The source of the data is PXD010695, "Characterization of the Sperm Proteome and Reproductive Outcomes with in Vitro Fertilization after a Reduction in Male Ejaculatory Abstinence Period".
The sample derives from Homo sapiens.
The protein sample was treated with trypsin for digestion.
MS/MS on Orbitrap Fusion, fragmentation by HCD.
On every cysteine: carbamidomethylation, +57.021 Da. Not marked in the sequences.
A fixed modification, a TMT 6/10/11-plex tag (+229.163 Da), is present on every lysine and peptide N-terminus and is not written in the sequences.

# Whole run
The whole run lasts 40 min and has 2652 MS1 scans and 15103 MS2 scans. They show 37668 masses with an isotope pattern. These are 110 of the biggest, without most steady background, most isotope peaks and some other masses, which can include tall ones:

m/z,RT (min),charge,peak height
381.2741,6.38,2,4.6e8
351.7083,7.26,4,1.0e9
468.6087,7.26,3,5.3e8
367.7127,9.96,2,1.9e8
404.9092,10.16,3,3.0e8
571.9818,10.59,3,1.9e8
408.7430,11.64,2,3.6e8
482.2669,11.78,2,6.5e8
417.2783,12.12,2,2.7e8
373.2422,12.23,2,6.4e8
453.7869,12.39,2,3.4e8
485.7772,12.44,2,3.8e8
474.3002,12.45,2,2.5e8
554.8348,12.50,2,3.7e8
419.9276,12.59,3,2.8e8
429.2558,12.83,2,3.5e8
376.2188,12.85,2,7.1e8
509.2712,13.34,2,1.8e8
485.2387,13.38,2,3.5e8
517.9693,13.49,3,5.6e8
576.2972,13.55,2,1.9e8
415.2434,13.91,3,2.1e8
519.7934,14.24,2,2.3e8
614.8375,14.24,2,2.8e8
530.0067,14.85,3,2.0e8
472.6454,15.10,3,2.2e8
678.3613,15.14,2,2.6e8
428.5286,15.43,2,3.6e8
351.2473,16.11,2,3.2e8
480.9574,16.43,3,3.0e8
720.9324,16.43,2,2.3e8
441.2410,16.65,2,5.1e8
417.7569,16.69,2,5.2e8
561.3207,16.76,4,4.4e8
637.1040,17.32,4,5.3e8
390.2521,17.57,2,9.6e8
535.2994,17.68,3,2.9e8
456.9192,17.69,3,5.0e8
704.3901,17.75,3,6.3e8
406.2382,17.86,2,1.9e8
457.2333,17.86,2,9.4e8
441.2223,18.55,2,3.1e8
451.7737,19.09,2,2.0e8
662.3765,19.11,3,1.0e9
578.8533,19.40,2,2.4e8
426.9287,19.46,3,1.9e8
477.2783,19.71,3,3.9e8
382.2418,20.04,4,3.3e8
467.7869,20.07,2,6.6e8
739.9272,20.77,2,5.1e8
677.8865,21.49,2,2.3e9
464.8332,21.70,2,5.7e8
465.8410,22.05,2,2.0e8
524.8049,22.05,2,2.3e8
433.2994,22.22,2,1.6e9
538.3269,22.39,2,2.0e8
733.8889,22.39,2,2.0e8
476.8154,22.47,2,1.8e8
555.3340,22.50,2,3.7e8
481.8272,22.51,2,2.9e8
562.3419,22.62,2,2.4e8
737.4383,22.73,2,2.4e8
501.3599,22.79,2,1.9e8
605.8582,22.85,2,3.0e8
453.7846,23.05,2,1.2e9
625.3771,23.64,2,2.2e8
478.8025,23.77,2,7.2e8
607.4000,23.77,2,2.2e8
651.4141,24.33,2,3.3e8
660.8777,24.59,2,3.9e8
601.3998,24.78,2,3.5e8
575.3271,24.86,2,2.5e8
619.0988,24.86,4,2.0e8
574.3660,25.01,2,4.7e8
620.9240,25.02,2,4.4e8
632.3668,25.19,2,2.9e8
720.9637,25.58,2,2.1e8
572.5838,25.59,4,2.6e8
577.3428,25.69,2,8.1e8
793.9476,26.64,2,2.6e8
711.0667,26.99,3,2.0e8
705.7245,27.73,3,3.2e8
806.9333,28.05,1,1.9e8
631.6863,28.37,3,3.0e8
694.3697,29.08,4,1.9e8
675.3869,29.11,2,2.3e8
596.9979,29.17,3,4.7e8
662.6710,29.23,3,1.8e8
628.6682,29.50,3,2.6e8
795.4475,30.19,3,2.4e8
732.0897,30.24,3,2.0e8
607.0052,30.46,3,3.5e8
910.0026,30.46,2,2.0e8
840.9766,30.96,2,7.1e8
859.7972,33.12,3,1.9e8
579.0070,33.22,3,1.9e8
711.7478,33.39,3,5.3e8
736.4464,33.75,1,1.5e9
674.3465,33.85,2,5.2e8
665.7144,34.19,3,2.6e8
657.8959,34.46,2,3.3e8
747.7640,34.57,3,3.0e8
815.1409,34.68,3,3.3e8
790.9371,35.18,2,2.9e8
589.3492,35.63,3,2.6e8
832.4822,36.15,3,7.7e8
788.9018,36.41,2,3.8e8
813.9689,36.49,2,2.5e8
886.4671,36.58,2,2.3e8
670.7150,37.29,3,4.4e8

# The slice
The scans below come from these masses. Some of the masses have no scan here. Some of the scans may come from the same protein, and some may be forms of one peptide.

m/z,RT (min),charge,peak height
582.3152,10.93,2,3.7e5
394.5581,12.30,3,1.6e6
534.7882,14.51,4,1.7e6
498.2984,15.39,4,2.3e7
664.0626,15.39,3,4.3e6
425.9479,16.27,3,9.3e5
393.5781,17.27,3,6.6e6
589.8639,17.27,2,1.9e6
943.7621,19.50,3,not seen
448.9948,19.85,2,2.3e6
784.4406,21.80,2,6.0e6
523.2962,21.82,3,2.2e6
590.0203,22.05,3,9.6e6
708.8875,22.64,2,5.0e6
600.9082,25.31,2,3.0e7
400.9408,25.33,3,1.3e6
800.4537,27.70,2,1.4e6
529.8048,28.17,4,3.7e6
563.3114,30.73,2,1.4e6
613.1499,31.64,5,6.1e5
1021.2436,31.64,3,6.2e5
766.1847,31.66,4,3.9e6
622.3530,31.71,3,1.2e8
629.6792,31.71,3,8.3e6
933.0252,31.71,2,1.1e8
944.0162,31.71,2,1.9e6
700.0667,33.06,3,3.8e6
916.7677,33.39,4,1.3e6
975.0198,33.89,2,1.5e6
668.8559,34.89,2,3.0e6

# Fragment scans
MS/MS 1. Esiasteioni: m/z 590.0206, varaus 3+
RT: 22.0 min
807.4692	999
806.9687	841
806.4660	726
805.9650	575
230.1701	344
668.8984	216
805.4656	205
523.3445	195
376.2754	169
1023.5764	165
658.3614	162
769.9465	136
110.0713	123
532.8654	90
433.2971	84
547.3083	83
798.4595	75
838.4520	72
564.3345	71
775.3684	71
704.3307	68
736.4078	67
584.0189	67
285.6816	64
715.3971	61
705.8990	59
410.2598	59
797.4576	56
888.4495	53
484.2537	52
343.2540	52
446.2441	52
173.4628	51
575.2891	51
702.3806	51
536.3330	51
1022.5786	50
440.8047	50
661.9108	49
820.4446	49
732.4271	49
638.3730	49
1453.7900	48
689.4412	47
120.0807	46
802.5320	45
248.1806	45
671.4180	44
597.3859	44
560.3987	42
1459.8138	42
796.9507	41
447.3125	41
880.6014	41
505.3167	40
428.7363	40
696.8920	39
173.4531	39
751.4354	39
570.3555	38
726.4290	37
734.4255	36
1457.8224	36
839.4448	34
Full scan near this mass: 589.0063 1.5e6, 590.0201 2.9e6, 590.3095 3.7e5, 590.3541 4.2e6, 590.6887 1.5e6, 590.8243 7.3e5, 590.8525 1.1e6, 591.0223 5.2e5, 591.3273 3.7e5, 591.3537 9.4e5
Shortlist:
1) SEEEALFKK 90%
From: L-lactate dehydrogenase C chain (LDHC, P07864)
Assigned peaks:
cleaved tag	230.17
y_1+	376.28
y_5++	532.87
b_5+	775.37
b_4+	704.33
precursor-H2O+++	584.02
b_6+	888.45
b_2+	446.24
b_3+	575.29
y_3++	440.80
y_7++	661.91
imm. F	120.08
y_6++	597.39
y_3+	880.60
b_8++	696.89
y_8++	726.43

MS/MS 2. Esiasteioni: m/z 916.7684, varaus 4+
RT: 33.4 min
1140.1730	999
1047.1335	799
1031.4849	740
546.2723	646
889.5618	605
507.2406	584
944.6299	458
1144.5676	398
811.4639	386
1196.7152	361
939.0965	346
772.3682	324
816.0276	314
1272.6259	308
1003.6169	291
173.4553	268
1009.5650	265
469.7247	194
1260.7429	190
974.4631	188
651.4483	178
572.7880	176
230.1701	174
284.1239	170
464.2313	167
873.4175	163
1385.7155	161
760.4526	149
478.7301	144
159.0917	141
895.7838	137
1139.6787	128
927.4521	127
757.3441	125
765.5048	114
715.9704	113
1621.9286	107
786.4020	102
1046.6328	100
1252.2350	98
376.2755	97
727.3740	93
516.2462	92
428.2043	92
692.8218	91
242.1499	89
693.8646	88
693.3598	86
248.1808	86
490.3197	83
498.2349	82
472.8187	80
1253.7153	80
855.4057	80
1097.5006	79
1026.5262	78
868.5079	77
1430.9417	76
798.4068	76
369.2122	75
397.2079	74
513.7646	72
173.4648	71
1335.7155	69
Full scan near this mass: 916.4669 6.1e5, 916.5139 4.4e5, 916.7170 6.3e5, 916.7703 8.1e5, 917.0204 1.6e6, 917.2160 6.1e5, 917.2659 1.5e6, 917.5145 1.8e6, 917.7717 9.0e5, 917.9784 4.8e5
Shortlist:
1) GGSDPETTGIQIWSEVFTVEKPGGKK 99%
From: Atlastin-3 (ATL3, Q6DD88)
Assigned peaks:
y_14++	1140.17
y_13++	1047.13
b_9+	1031.48
b_4+	546.27
y_10++	889.56
y_5+	944.63
b_10+	1144.57
y_15++	1196.72
y_11++	939.10
b_6+	772.37
y_9++	816.03
b_11+	1272.63
y_12++	1003.62
y_16++	1260.74
b_8+	974.46
y_6++	651.45
cleaved tag	230.17
b_7+	873.42
b_12+	1385.72
y_14+++	760.45
imm. W	159.09
y_8++	765.50
y_7++	715.97
y_16-NH3++	1252.24
y_1+	376.28
internal IWSE	516.25
internal IQ	242.15
y_5++	472.82
b_7-H2O+	855.41
y_7+	1430.94

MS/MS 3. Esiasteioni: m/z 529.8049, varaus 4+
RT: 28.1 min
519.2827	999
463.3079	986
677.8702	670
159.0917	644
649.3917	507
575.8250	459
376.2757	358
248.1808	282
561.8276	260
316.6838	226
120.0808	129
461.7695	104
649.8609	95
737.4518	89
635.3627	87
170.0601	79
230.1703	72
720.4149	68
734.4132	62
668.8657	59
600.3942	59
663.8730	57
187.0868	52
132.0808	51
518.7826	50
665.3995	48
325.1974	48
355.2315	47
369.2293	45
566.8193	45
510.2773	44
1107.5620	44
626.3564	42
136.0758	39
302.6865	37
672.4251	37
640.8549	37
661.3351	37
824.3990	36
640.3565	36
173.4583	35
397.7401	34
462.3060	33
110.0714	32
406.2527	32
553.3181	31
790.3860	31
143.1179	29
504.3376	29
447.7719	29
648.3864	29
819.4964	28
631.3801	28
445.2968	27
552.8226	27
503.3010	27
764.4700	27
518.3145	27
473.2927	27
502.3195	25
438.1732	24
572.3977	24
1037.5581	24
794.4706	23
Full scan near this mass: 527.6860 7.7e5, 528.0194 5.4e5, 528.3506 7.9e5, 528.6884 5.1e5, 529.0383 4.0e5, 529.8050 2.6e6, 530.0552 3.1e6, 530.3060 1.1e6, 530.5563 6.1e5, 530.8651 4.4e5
Shortlist:
1) LSGLHGQDLFGIWSK 99%
From: Prostatic acid phosphatase (ACP3, P15309)
Assigned peaks:
b_8++	519.28
y_2+	463.31
b_11++	677.87
imm. W	159.09
y_3+	649.39
b_9++	575.83
y_1+	376.28
y_3-NH3++	316.68
imm. F	120.08
b_7++	461.77
b_5+	737.45
cleaved tag	230.17
b_12++	734.41
b_11-H2O++	668.87
b_4+	600.39
y_3++	325.20
b_5++	369.23
b_9-H2O++	566.82
b_8-H2O++	510.28
b_10-H2O++ isotope	640.85
b_10-H2O++	640.36
b_6++	397.74
imm. H	110.07
y_5+	819.50
y_3-H2O+	631.38
y_2-H2O+	445.30
internal HGQD	438.17
a_4+	572.40
b_8+	1037.56
b_6+	794.47

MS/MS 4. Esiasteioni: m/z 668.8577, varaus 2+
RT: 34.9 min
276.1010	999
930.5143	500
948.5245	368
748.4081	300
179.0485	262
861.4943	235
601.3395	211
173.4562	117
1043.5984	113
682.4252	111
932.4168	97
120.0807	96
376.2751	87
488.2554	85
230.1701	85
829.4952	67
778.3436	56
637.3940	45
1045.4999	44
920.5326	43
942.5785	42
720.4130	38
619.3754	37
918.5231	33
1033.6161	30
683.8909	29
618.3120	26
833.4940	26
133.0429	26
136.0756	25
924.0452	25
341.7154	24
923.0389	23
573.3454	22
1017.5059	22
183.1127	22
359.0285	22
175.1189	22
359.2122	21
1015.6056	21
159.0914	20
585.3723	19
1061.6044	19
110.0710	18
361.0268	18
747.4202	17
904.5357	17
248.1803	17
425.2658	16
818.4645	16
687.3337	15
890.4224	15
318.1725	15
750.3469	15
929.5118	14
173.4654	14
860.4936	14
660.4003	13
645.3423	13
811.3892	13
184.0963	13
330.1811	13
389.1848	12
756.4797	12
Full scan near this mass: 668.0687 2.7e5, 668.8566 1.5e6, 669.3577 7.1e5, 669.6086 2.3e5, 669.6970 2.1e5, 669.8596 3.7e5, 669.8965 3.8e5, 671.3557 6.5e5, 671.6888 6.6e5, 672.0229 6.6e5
Shortlist:
1) EELFLSIPC 99%
From: L-lactate dehydrogenase C chain (LDHC, P07864)
Assigned peaks:
y_2+	276.10
b_6-H2O+	930.51
b_6+	948.52
b_4+	748.41
y_1+	179.05
b_5+	861.49
b_3+	601.34
b_7-H2O+	1043.60
imm. F	120.08
b_2+	488.26
cleaved tag	230.17
a_6+	920.53
a_4+	720.41
a_7+	1033.62
a_5+	833.49
imm. C(cam)	133.04
a_3+	573.35
b_1+	359.21
b_7+	1061.60
y_3+	389.18

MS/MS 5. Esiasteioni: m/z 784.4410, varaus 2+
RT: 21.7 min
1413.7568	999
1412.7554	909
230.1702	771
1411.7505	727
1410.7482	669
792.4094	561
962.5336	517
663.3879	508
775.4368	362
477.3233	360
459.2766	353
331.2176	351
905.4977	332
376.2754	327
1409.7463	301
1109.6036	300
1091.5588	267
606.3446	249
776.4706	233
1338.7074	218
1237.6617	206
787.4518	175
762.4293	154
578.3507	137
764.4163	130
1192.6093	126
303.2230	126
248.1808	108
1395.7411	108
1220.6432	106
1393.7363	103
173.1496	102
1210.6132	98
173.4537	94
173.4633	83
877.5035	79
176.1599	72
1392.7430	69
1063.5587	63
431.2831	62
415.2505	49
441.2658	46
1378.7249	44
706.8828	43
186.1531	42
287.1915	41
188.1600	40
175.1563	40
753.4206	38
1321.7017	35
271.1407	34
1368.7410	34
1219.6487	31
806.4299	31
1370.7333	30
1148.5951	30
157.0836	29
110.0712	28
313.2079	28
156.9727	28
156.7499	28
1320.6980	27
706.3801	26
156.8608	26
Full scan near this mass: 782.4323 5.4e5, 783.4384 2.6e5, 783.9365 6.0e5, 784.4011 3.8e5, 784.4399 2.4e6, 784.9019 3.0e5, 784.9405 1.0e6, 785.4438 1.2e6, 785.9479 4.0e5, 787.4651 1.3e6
Shortlist:
1) TQFGEIGETK 99%
From: Outer dynein arm-docking complex subunit 4 (ODAD4, Q96NG3)
Assigned peaks:
cleaved tag	230.17
b_5+	792.41
y_4+	663.39
precursor-H2O++	775.44
y_2+	477.32
b_2+	459.28
b_1+	331.22
b_6+	905.50
y_1+	376.28
y_8+	1109.60
b_8+	1091.56
b_3+	606.34
y_5+	776.47
y_9+	1237.66
a_3+	578.35
a_5+	764.42
b_9+	1192.61
a_1+	303.22
y_9-NH3+	1220.64
a_6+	877.50
a_8+	1063.56
a_2+	431.28
b_2-H2O+	441.27
y_9-H2O+	1219.65

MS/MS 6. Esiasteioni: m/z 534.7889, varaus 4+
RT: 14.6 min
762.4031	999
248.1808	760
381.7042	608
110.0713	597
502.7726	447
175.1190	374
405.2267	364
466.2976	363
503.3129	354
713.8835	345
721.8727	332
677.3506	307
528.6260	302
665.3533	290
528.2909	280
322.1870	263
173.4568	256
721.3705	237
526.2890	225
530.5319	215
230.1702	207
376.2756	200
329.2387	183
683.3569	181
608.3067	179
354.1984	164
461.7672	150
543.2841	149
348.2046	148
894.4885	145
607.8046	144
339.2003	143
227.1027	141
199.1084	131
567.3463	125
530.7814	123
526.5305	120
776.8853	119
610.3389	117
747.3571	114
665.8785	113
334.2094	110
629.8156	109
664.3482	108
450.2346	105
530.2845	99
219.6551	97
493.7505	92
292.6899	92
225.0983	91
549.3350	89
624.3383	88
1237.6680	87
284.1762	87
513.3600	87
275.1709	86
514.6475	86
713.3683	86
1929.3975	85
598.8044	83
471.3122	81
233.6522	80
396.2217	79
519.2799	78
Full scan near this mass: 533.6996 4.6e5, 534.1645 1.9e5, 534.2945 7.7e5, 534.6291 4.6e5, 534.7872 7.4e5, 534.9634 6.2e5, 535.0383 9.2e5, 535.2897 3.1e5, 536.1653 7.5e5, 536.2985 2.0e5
Shortlist:
1) VHTQNLEVSHPECK 99%
From: Ubiquilin-like protein (UBQLNL, Q8IYU4)
Assigned peaks:
y_4+	762.40
y_4++	381.70
imm. H	110.07
b_5++	405.23
b_2+	466.30
y_10++ isotope	721.87
y_3+	665.35
y_10++	721.37
b_7++	526.29
precursor-NH3++++	530.53
cleaved tag	230.17
y_1+	376.28
b_1+	329.24
y_8++ isotope	608.31
b_6++	461.77
y_7++	543.28
b_4++	348.20
y_8++	607.80
b_4-H2O++	339.20
internal PE	227.10
internal PE-CO	199.11
b_3+	567.35
precursor-NH3++++ isotope	530.78
y_11-NH3++	776.89
b_9-H2O++	610.34
y_9++	664.35
y_5++	450.23
precursor-H2O++++	530.28
y_6++	493.75
internal SH	225.10
b_3-H2O+	549.34
b_9+	1237.67
b_3++	284.18
b_3-H2O++	275.17
y_8-H2O++	598.80
b_2++	233.65
b_5-H2O++	396.22
y_2-NH3+	519.28

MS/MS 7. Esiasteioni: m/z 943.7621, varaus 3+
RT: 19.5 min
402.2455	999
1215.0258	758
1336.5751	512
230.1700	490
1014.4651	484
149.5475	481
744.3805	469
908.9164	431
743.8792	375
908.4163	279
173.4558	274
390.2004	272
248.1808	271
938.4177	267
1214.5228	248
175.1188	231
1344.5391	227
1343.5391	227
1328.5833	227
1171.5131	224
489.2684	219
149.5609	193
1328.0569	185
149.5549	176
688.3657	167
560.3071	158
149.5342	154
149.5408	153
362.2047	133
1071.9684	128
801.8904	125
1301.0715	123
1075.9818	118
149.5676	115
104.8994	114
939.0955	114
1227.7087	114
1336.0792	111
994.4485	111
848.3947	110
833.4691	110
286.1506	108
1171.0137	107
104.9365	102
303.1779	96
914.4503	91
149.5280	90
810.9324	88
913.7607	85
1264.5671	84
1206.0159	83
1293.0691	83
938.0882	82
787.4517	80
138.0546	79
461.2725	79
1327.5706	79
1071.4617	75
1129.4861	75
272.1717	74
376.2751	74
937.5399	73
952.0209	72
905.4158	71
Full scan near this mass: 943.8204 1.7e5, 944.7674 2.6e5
Shortlist:
1) CVAQCGCYDKDGNYYDVGAR 99%
From: Mucin-5B (MUC5B, Q9HC84)
Assigned peaks:
y_4+	402.25
cleaved tag	230.17
y_9+	1014.47
y_11++ isotope	744.38
b_11++ isotope	908.92
y_11++	743.88
b_11++	908.42
b_1+	390.20
precursor-NH3+++ isotope	938.42
b_16++	1214.52
y_1+	175.12
b_9+ isotope	1344.54
b_9+	1343.54
y_18++ isotope	1171.51
b_2+	489.27
b_4+	688.37
b_3+	560.31
a_1+	362.20
y_16++ isotope	1071.97
b_5+	848.39
y_3-NH3+	286.15
y_18++	1171.01
y_3+	303.18
b_16-NH3++	1206.02
precursor-NH3+++	938.09
a_2+	461.27
y_16++	1071.46
y_10+	1129.49
b_6+	905.42

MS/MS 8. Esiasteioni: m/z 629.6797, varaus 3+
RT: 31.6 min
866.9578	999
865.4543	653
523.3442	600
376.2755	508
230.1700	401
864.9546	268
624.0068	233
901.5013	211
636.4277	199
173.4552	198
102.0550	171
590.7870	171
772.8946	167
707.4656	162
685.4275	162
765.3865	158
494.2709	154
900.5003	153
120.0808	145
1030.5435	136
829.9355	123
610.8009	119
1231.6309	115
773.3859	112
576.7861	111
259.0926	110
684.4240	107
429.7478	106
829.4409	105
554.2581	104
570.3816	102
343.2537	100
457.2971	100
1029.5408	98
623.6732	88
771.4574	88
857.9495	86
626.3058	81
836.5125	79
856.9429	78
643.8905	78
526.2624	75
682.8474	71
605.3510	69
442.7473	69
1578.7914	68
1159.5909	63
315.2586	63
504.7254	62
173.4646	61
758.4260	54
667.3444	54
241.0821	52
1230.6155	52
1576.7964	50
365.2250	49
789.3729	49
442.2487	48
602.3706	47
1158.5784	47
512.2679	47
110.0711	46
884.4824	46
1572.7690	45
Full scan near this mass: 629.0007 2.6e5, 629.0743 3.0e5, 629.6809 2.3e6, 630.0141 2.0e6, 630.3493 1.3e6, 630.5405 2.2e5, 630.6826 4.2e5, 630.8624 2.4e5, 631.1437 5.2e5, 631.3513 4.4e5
Shortlist:
1) INLNSEEEALFK + a sodium ion in place of a proton (+21.982 Da) (site open) 90%
From: L-lactate dehydrogenase C chain (LDHC, P07864)
Assigned peaks:
y_2+	523.34
y_1+	376.28
cleaved tag	230.17
precursor-NH3+++	624.01
y_3+	636.43
imm. E	102.06
y_11++	772.89
y_4+	707.47
y_6++	494.27
b_6+	900.50
imm. F	120.08
b_4+	684.42
y_5++	429.75
b_3+	570.38
b_1+	343.25
b_2+	457.30
b_7+	1029.54
precursor-H2O+++	623.67
b_5+	771.46
a_1+	315.26

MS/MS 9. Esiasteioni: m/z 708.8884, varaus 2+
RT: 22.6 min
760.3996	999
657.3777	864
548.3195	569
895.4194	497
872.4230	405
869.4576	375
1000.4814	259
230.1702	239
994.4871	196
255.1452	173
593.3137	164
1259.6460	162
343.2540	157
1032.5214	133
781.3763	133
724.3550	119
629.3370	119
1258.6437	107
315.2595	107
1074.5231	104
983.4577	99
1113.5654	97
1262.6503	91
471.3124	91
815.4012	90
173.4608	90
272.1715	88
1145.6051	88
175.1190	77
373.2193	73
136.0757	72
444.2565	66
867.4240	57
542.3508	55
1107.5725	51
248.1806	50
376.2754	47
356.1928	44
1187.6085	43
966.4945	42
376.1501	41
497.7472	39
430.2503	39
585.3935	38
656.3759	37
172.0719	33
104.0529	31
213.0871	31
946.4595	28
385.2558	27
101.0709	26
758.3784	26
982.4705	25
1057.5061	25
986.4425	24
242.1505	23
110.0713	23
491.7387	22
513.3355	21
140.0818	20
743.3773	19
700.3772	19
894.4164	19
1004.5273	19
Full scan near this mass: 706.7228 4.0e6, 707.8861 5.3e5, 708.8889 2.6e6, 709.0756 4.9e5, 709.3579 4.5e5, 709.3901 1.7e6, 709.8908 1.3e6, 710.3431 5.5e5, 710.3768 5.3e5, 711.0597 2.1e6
Shortlist:
1) IQADPDYLPR 99%
From: Dual specificity testis-specific protein kinase 2 (TESK2, Q96S53)
Assigned peaks:
y_6+	760.40
b_4+	657.38
y_4+	548.32
b_6+	869.46
cleaved tag	230.17
y_2-NH3+	255.15
b_1+	343.25
b_7+	1032.52
a_1+	315.26
y_9+	1074.52
b_2+	471.31
y_2+	272.17
b_8+	1145.61
y_1+	175.12
imm. Y	136.08
b_3+	542.35
internal PDY	376.15
internal DP	213.09
y_8+	946.46
y_3+	385.26
imm. Q	101.07
y_6-NH3+	743.38
precursor-NH3++	700.38
a_7+	1004.53

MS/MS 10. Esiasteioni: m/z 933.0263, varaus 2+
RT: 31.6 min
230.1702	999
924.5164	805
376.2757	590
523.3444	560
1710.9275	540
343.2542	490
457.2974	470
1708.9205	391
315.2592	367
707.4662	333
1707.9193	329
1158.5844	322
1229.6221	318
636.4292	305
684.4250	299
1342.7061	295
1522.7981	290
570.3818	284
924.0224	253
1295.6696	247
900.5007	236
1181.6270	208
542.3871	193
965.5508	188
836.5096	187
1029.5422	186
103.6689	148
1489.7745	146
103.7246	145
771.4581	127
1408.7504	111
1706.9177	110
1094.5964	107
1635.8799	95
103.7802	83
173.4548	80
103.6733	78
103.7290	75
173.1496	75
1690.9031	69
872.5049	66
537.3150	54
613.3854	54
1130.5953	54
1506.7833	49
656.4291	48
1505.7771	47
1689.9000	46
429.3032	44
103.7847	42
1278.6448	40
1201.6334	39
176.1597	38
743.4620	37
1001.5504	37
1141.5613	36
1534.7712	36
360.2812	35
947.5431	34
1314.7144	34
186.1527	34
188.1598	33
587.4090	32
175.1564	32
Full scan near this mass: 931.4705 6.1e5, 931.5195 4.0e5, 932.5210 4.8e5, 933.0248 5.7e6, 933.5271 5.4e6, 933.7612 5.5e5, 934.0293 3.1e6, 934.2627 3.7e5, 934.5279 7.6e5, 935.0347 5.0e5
Against scan 8, the neutral mass is about 21.98 Da lighter. The peaks in common include scan 8's b_4+, b_5+, b_6+, b_7+, y_1+, y_2+, y_3+ and y_4+.
Shortlist:
1) INLNSEEEALFK 99%
From: L-lactate dehydrogenase C chain (LDHC, P07864)
Assigned peaks:
cleaved tag	230.17
precursor-NH3++	924.52
y_1+	376.28
y_2+	523.34
b_1+	343.25
b_2+	457.30
a_1+	315.26
y_4+	707.47
b_8+	1158.58
b_9+	1229.62
y_3+	636.43
b_4+	684.43
b_10+	1342.71
y_11+	1522.80
b_3+	570.38
precursor-H2O++	924.02
y_9+	1295.67
b_6+	900.50
y_8+	1181.63
a_3+	542.39
y_6+	965.55
y_5+	836.51
b_7+	1029.54
b_11+	1489.77
b_5+	771.46
y_10+	1408.75
y_7+	1094.60
a_6+	872.50
a_8+	1130.60
y_11-NH3+ isotope	1506.78
a_4+	656.43
y_11-NH3+	1505.78
a_2+	429.30
y_9-NH3+	1278.64
a_9+	1201.63
a_5+	743.46
a_7+	1001.55
b_8-NH3+	1141.56
y_6-H2O+	947.54
a_10+	1314.71

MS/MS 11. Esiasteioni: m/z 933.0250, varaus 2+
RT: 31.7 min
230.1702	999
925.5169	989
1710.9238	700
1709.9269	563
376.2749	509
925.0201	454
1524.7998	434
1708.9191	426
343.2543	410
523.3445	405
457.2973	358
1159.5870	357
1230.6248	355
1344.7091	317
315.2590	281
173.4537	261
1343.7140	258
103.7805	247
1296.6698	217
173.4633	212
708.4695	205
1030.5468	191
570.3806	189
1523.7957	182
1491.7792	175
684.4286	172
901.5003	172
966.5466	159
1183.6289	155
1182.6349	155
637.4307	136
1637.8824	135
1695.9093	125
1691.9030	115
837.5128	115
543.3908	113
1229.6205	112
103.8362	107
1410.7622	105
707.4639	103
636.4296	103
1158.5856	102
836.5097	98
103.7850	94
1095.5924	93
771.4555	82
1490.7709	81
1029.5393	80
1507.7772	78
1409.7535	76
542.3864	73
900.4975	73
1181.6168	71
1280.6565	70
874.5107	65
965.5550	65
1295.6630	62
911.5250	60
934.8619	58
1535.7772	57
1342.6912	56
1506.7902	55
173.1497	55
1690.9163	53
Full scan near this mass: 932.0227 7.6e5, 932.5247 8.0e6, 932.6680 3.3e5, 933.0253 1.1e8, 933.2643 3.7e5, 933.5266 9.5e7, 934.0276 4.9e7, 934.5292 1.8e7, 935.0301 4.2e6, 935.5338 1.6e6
The same precursor as scan 10 and at about the same time. The peaks in common include that scan's y_1+, y_2+, y_3+, y_4+, y_5+, y_6+, y_8+ and y_9+.
Shortlist:
1) INLNSEEEALFK 99%
From: L-lactate dehydrogenase C chain (LDHC, P07864)
Assigned peaks:
cleaved tag	230.17
y_1+	376.27
b_1+	343.25
y_2+	523.34
b_2+	457.30
a_1+	315.26
b_3+	570.38
b_4+	684.43
b_9+	1229.62
y_4+	707.46
y_3+	636.43
b_8+	1158.59
y_5+	836.51
b_5+	771.46
b_7+	1029.54
a_3+	542.39
b_6+	900.50
y_8+	1181.62
y_6+	965.56
y_9+	1295.66
b_10+	1342.69

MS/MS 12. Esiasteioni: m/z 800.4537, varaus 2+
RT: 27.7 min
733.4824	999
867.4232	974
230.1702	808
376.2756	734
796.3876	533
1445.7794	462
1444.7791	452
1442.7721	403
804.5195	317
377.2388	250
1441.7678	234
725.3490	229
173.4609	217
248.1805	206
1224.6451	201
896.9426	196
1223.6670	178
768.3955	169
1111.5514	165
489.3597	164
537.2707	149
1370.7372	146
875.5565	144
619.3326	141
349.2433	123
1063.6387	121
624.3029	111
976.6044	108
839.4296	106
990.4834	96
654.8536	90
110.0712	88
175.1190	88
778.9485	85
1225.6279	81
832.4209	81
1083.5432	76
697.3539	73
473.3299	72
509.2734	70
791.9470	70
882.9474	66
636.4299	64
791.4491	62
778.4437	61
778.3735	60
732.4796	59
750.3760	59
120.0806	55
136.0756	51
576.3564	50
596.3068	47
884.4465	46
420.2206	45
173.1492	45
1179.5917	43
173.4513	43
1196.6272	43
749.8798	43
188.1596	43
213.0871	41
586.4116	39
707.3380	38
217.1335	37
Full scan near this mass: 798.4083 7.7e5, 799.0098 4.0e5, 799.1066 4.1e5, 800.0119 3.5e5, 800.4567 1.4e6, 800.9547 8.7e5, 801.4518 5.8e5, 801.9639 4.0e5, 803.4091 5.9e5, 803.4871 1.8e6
Shortlist:
1) FCSTAAPFIK 99%
From: Cilia- and flagella-associated protein 46 (CFAP46, Q8IYW2)
Assigned peaks:
y_4+	733.48
b_6+	867.42
cleaved tag	230.17
y_1+	376.28
b_5+	796.39
y_5+	804.52
b_1+	377.24
b_4+	725.35
y_9+	1223.67
a_5+	768.40
b_8+	1111.55
y_2+	489.36
b_2+	537.27
y_6+	875.56
a_1+	349.24
y_8+	1063.64
b_3+	624.30
y_7+	976.60
a_6+	839.43
a_4+	697.35
a_2+	509.27
precursor-NH3++	791.95
y_3+	636.43
precursor-H2O++	791.45
b_5-H2O+	778.37
imm. F	120.08
a_3+	596.31
b_4-H2O+	707.34

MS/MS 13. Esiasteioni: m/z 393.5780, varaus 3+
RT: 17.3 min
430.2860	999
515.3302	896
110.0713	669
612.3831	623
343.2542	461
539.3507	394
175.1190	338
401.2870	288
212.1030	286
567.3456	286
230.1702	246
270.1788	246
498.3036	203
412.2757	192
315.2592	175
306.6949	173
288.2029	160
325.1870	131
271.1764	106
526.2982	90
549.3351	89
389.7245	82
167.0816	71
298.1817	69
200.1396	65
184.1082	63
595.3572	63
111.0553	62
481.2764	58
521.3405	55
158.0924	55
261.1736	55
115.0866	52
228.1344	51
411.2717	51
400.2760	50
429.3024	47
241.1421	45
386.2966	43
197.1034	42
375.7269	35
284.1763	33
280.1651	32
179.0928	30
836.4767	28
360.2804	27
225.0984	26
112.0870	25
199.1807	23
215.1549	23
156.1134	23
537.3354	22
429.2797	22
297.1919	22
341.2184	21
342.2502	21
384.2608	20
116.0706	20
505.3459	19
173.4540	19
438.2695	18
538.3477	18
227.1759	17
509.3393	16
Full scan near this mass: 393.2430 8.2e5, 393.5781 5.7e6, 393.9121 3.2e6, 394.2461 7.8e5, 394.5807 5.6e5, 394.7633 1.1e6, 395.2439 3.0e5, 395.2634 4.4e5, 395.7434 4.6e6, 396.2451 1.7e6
Shortlist:
1) LSHPNILR 99%
From: Dual specificity testis-specific protein kinase 2 (TESK2, Q96S53)
Assigned peaks:
b_2+	430.29
y_4+	515.33
imm. H	110.07
y_5+	612.38
b_1+	343.25
a_3+	539.35
y_1+	175.12
y_3+	401.29
internal PN	212.10
b_3+	567.35
cleaved tag	230.17
y_4-NH3+	498.30
b_2-H2O+	412.28
a_1+	315.26
y_5++	306.69
y_2+	288.20
internal PNI	325.19
y_2-NH3+	271.18
b_3-H2O+	549.34
b_5++	389.72
y_5-NH3++	298.18
internal NI-CO	200.14
internal PN-CO	184.11
y_5-NH3+	595.36
y_1-NH3+	158.09
internal NI	228.13
internal SH-CO	197.10
b_3++	284.18
y_7+	836.48
internal SH	225.10
imm. R-NH3	112.09
internal IL-CO	199.18
internal NIL	341.22
y_3-NH3+	384.26
internal PNIL	438.27
internal IL	227.18

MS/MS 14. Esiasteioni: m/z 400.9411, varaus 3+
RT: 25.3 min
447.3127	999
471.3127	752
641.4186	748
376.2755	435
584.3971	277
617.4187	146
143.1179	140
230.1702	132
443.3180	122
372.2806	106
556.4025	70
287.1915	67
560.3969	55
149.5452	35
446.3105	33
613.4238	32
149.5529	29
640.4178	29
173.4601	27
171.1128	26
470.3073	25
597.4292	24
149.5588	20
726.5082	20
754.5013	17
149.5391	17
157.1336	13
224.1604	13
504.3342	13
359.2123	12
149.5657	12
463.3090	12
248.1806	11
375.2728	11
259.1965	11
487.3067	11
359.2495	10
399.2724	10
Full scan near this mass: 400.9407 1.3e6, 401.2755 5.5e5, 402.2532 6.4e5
Shortlist:
1) GLALGIAK 99%
From: Glutathione synthetase (GSS, P48637)
Assigned peaks:
y_2+	447.31
b_3+	471.31
b_5+	641.42
y_1+	376.28
b_4+	584.40
y_4+	617.42
internal LG-CO	143.12
cleaved tag	230.17
a_3+	443.32
a_2+	372.28
a_4+	556.40
b_1+	287.19
y_3+	560.40
a_5+	613.42
internal LG	171.11
a_6+	726.51
b_6+	754.50
y_2++	224.16
a_1+	259.20
y_1-NH3+	359.25

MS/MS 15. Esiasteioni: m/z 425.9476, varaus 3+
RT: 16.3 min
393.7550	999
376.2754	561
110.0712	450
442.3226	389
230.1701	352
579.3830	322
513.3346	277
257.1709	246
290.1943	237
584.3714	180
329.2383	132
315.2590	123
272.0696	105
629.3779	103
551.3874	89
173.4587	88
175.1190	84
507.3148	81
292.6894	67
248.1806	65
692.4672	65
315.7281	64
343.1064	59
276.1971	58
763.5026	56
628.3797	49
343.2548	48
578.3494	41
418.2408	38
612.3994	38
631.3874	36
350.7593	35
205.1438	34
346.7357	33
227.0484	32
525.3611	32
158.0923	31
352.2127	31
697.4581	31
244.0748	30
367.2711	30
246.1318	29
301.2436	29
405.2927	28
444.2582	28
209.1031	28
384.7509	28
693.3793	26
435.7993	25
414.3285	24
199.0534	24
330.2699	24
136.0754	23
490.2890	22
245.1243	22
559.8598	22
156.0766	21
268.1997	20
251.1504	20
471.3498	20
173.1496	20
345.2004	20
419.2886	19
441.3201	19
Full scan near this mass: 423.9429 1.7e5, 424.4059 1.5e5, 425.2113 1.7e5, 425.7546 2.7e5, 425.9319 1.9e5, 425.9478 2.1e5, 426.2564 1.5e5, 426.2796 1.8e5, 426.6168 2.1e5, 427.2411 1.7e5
Shortlist:
1) VLHLAHK 99%
From: Geranylgeranyl transferase type-2 subunit alpha (RABGGTA, Q92696)
Assigned peaks:
y_1+	376.28
imm. H	110.07
b_2+	442.32
cleaved tag	230.17
b_3+	579.38
y_2+	513.33
y_2++	257.17
b_3++	290.19
y_3+	584.37
b_1+	329.24
a_3+	551.39
y_3++	292.69
b_4+	692.47
b_5+	763.50
b_4++	346.74
y_4+	697.46
a_1+	301.24
internal AH	209.10
a_2+	414.33
internal LH	251.15

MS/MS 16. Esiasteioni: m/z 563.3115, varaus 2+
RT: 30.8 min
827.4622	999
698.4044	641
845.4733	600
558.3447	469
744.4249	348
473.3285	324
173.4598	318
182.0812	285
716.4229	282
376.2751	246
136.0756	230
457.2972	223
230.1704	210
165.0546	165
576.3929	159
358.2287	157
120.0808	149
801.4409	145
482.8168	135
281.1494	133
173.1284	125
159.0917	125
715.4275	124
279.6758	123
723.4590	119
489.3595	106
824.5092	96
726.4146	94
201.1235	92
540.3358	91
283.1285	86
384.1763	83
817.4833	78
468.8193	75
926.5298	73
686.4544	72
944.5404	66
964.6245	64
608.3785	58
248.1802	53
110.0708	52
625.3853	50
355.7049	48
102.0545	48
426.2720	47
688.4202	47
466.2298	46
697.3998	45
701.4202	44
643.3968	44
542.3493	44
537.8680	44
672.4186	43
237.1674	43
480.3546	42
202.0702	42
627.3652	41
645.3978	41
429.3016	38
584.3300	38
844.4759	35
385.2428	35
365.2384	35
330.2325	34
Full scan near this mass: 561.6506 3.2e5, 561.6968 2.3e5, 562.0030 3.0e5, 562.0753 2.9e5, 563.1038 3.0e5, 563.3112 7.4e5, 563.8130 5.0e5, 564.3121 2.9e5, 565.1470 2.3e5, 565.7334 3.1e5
Shortlist:
1) QVTWTVY 99%
From: Protein AMN1 homolog (AMN1, Q8IY45)
Assigned peaks:
b_5-H2O+	827.46
b_5+	845.47
b_3+	558.34
b_4+	744.42
y_1+	182.08
imm. Y	136.08
b_2+	457.30
cleaved tag	230.17
b_1+	358.23
y_2+	281.15
internal VT-CO	173.13
imm. W	159.09
b_4-H2O+	726.41
internal VT	201.12
b_3-H2O+	540.34
b_6-H2O+	926.53
b_6+	944.54
a_2+	429.30
a_1+	330.23

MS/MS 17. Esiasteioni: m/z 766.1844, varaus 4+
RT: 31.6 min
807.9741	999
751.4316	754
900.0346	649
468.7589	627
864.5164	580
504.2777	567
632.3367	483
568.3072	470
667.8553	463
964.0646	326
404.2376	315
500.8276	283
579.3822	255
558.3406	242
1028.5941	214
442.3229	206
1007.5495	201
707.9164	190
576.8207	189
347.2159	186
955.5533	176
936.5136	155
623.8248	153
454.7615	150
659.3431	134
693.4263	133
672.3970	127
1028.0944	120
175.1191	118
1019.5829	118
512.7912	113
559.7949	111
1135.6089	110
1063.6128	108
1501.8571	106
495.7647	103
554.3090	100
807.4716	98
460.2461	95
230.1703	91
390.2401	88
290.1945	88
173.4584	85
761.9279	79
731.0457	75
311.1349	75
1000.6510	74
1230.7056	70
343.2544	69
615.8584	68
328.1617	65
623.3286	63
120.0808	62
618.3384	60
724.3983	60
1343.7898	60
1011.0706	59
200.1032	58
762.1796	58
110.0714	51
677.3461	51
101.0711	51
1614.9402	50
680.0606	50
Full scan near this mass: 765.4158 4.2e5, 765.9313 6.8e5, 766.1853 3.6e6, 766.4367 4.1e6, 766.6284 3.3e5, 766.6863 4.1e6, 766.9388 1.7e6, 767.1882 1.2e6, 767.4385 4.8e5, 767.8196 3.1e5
Shortlist:
1) LVHNNEAQQAIISALDDANKGIIR 99%
From: Outer dynein arm-docking complex subunit 4 (ODAD4, Q96NG3)
Assigned peaks:
y_13++	807.97
y_12++	751.43
y_15++	900.03
b_6++	468.76
y_14++	864.52
b_7++	504.28
b_9++	632.34
b_8++	568.31
b_10++	667.86
y_16++	964.06
b_5++	404.24
y_7++	500.83
b_3+	579.38
y_8++	558.34
y_17++ isotope	1028.59
b_2+	442.32
b_7+	1007.55
y_11++	707.92
b_4++	347.22
y_16-NH3++	955.55
b_6+	936.51
b_9-NH3++	623.82
b_10-NH3++	659.34
b_4+	693.43
y_10++	672.40
y_17++	1028.09
y_1+	175.12
y_17-NH3++	1019.58
b_8-NH3++	559.79
b_8+	1135.61
y_18++	1063.61
y_12+	1501.86
b_7-NH3++	495.76
b_5+	807.47
b_6-NH3++	460.25
cleaved tag	230.17
b_3++	290.19
precursor-NH3++++	761.93
y_7+	1000.65
y_9+	1230.71
b_1+	343.25
y_9++	615.86
internal AQQ	328.16
b_9-H2O++	623.33
b_11++	724.40
y_10+	1343.79
internal AQ	200.10
precursor-NH3++++ isotope	762.18
imm. H	110.07
imm. Q	101.07
y_13+	1614.94

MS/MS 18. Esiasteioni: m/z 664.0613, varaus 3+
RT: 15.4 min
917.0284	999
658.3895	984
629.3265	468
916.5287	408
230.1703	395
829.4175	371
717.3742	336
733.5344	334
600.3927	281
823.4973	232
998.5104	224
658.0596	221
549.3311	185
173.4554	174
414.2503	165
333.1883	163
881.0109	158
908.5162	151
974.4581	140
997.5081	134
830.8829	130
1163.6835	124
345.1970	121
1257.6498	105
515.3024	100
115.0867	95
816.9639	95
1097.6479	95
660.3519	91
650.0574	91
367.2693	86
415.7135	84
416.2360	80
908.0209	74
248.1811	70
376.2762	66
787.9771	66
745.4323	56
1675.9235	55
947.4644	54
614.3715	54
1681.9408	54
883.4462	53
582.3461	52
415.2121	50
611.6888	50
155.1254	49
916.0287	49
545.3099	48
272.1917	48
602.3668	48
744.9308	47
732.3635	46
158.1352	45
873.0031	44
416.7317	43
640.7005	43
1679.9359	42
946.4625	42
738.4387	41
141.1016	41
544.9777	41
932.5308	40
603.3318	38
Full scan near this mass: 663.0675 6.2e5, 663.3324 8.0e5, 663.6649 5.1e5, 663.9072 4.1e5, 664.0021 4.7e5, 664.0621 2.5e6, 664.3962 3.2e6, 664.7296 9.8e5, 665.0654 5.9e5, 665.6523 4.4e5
Shortlist:
1) DAVVGRPSMDKK 99%
From: Atlastin-3 (ATL3, Q6DD88)
Assigned peaks:
precursor-NH3+++	658.39
b_10++	629.33
cleaved tag	230.17
y_2+	733.53
y_11++	823.50
precursor-H2O+++	658.06
y_11+++	549.33
b_6++	414.25
y_6+	1163.68
b_1+	345.20
b_10+	1257.65
b_3+	515.30
y_2++	367.27
b_2+	416.24
y_1+	376.28
y_10++	787.98
b_4+	614.37
y_6++	582.35
y_9++	738.44

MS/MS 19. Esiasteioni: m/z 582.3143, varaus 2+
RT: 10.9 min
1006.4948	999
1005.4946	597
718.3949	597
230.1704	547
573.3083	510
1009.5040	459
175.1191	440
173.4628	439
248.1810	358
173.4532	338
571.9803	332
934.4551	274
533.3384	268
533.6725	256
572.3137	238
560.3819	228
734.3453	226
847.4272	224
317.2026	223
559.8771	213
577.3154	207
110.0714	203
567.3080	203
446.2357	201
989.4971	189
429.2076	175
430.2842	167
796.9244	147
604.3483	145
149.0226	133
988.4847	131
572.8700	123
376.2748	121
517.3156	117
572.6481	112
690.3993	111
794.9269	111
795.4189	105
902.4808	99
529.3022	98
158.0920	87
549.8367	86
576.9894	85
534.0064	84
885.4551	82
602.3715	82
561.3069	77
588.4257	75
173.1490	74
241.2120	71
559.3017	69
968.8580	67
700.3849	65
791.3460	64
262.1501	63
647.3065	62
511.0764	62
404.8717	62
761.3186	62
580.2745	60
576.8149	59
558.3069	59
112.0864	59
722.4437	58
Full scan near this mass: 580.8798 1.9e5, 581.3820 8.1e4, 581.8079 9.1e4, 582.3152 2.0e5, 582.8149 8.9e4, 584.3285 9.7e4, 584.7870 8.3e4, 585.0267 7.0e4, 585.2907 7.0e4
Shortlist:
1) SLSSNPSSR 99%
From: Microtubule-associated serine/threonine-protein kinase 3 (MAST3, O60307) (or a close relative)
Assigned peaks:
b_5+	718.39
cleaved tag	230.17
precursor-H2O++	573.31
y_1+	175.12
y_7+	734.35
y_8+	847.43
b_1+	317.20
y_4+	446.24
b_8+	989.50
y_4-NH3+	429.21
b_2+	430.28
b_4+	604.35
b_3+	517.32
a_5+	690.40
b_7+	902.48
y_1-NH3+	158.09
b_7-NH3+	885.46
b_5-H2O+	700.38
y_2+	262.15
y_6+	647.31
imm. R-NH3	112.09

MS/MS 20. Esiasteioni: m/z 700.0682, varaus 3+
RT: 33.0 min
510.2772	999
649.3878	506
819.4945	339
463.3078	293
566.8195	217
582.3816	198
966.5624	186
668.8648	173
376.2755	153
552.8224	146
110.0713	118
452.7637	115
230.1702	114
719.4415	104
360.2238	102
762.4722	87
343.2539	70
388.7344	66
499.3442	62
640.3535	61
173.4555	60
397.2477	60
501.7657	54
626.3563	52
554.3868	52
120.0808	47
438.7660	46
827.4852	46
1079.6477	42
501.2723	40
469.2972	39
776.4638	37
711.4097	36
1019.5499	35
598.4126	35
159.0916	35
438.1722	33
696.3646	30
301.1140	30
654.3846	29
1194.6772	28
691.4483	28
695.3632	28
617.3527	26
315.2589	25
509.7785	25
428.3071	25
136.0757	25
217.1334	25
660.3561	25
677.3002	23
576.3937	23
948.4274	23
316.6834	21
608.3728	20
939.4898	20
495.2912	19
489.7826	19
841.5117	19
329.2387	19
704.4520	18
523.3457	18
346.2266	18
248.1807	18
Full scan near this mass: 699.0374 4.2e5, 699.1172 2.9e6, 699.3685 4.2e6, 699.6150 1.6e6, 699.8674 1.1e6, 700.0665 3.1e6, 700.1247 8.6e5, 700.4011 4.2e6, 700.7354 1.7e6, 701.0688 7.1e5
Relative to scan 3, the neutral mass is about 18.01 Da lighter. The peaks in common include that scan's y_1+, y_2+, y_3+ and y_5+. Moved by the same mass, divided by the ion's charge: that scan's b_4+ to 582.38, b_5+ to 719.44, b_5++ to 360.22, b_6+ to 776.46, b_6++ to 388.73.
Shortlist:
1) LS[-18.0106]GLHGQDLFGIWSK 85%
From: Prostatic acid phosphatase (ACP3, P15309)
Assigned peaks:
b_8++	510.28
y_3+	649.39
y_5+	819.49
y_2+	463.31
b_9++	566.82
b_4+	582.38
y_6+	966.56
b_11++	668.86
y_1+	376.28
imm. H	110.07
b_7++	452.76
cleaved tag	230.17
b_5+	719.44
b_5++	360.22
y_4+	762.47
b_1+	343.25
b_6++	388.73
b_10++	640.35
b_8-NH3++	501.77
a_4+	554.39
imm. F	120.08
y_7+	1079.65
b_8-H2O++	501.27
b_3+	469.30
b_6+	776.46
b_8+	1019.55
imm. W	159.09
internal HGQD	438.17
internal GQD	301.11
y_8+	1194.68
a_5+	691.45
a_1+	315.26
b_11-NH3++	660.36
y_3-NH3++	316.68

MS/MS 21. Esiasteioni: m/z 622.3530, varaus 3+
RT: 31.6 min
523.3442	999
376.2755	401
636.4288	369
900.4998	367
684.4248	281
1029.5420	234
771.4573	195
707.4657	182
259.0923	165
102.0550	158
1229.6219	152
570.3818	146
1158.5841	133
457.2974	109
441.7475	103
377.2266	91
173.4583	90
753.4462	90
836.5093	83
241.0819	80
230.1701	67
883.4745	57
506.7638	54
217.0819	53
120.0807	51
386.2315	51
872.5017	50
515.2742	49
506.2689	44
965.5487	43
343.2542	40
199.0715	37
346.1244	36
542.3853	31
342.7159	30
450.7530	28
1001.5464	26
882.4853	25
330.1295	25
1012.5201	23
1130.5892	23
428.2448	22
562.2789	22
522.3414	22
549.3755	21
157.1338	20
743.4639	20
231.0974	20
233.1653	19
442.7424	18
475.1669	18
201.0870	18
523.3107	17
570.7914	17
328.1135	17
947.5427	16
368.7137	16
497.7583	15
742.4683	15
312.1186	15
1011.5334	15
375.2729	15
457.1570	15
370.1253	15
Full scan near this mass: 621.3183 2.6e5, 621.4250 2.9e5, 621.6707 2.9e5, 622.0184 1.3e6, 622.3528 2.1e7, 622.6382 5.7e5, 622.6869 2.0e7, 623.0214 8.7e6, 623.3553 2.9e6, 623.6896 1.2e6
Same neutral mass as scan 10, at another charge and at about the same time. The peaks in common include scan 10's b_8+, b_9+, y_1+, y_2+, y_3+, y_4+, y_5+ and y_6+.
Shortlist:
1) INLNSEEEALFK 99%
From: L-lactate dehydrogenase C chain (LDHC, P07864)
Assigned peaks:
y_2+	523.34
y_1+	376.28
y_3+	636.43
b_6+	900.50
b_4+	684.42
b_7+	1029.54
b_5+	771.46
y_4+	707.47
internal EE	259.09
imm. E	102.06
b_9+	1229.62
b_3+	570.38
b_8+	1158.58
b_2+	457.30
b_5-H2O+	753.45
y_5+	836.51
internal EE-H2O	241.08
cleaved tag	230.17
b_6-NH3+	883.47
internal SE	217.08
imm. F	120.08
a_6+	872.50
y_6+	965.55
b_1+	343.25
internal SE-H2O	199.07
internal SEE	346.12
a_3+	542.39
a_7+	1001.55
b_6-H2O+	882.49
internal EEA	330.13
b_7-NH3+	1012.52
a_8+	1130.59
a_5+	743.46
internal EE-CO	231.10
internal SEEE	475.17
internal EA	201.09
internal SEE-H2O	328.11
y_6-H2O+	947.54
internal EEA-H2O	312.12
b_7-H2O+	1011.53

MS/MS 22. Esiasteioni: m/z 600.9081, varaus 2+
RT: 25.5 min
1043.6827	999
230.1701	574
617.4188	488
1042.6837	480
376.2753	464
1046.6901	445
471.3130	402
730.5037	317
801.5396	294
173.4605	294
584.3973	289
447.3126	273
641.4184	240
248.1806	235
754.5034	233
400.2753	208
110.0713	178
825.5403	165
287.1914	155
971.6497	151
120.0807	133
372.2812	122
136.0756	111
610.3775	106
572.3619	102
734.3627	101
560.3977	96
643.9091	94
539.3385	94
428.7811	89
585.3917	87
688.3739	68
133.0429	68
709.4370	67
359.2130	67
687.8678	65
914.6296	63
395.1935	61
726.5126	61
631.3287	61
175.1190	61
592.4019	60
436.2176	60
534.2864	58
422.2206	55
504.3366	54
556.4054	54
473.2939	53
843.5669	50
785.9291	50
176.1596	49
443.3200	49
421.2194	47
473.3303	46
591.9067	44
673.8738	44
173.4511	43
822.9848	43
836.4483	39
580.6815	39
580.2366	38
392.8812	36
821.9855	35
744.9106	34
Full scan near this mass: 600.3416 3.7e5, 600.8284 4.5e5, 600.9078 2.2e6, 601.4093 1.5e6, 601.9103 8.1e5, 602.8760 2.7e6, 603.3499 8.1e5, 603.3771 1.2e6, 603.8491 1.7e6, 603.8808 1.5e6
The same neutral mass as scan 14, at another charge and at about the same time. Shared peaks include scan 14's b_3+, b_4+, b_5+, b_6+, y_1+, y_2+, y_3+ and y_4+.
Shortlist:
1) GLALGIAK 99%
From: Glutathione synthetase (GSS, P48637)
Assigned peaks:
cleaved tag	230.17
y_4+	617.42
y_1+	376.28
b_3+	471.31
y_5+	730.50
y_6+	801.54
b_4+	584.40
y_2+	447.31
b_5+	641.42
b_6+	754.50
b_2+	400.28
b_7+	825.54
b_1+	287.19
a_2+	372.28
y_3+	560.40
y_7+	914.63
a_6+	726.51
a_4+	556.41
a_3+	443.32
precursor-H2O++	591.91

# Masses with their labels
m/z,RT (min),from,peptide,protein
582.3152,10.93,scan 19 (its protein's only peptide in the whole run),SLSSNPSSR,MAST3 (or a close relative) (rests on one peptide)
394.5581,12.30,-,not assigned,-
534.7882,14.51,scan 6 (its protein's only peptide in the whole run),VHTQNLEVSHPECK,UBQLNL (rests on one peptide)
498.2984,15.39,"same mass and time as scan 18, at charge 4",DAVVGRPSMDKK,ATL3
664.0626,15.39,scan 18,DAVVGRPSMDKK,ATL3
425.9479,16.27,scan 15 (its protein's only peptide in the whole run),VLHLAHK,RABGGTA (rests on one peptide)
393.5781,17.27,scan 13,LSHPNILR,TESK2
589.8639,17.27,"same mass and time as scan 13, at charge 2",LSHPNILR,TESK2
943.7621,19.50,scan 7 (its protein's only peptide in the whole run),CVAQCGCYDKDGNYYDVGAR,MUC5B (rests on one peptide)
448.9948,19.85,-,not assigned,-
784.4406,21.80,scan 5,TQFGEIGETK,ODAD4
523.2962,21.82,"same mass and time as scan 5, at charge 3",TQFGEIGETK,ODAD4
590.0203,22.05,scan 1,SEEEALFKK,LDHC
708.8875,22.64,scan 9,IQADPDYLPR,TESK2
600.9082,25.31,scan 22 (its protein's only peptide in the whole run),GLALGIAK,GSS (rests on one peptide)
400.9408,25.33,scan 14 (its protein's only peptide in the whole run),GLALGIAK,GSS (rests on one peptide)
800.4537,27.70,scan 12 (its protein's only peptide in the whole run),FCSTAAPFIK,CFAP46 (rests on one peptide)
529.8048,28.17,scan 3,LSGLHGQDLFGIWSK,ACP3
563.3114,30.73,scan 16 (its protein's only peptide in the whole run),QVTWTVY,AMN1 (rests on one peptide)
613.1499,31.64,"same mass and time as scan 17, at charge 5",LVHNNEAQQAIISALDDANKGIIR,ODAD4
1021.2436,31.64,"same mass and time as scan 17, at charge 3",LVHNNEAQQAIISALDDANKGIIR,ODAD4
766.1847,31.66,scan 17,LVHNNEAQQAIISALDDANKGIIR,ODAD4
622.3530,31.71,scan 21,INLNSEEEALFK,LDHC
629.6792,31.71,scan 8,"INLNSEEEALFK, carrying a sodium ion in place of a proton (+21.982 Da) at an undetermined site",LDHC
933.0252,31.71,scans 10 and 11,INLNSEEEALFK,LDHC
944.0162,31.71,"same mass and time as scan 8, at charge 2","INLNSEEEALFK, carrying a sodium ion in place of a proton (+21.982 Da) at an undetermined site",LDHC
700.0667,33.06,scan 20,LS[-18.0106]GLHGQDLFGIWSK,ACP3
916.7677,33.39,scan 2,GGSDPETTGIQIWSEVFTVEKPGGKK,ATL3
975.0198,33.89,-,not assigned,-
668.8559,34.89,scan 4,EELFLSIPC,LDHC

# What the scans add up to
- Scans 1, 4, 8, 10, 11 and 21: 3 peptides of L-lactate dehydrogenase C chain (LDHC, P07864). These scans cover residues 285-293 and 306-318 of its 332 residues.
- Scans 2 and 18: 2 peptides of Atlastin-3 (ATL3, Q6DD88). These scans cover residues 110-135 and 528-539 of its 541 residues.
- Scans 5 and 17: 2 peptides of Outer dynein arm-docking complex subunit 4 (ODAD4, Q96NG3). These scans cover residues 469-492 and 652-661 of its 672 residues.
- Scans 9 and 13: 2 peptides of Dual specificity testis-specific protein kinase 2 (TESK2, Q96S53). These scans cover residues 108-115 and 253-262 of its 571 residues.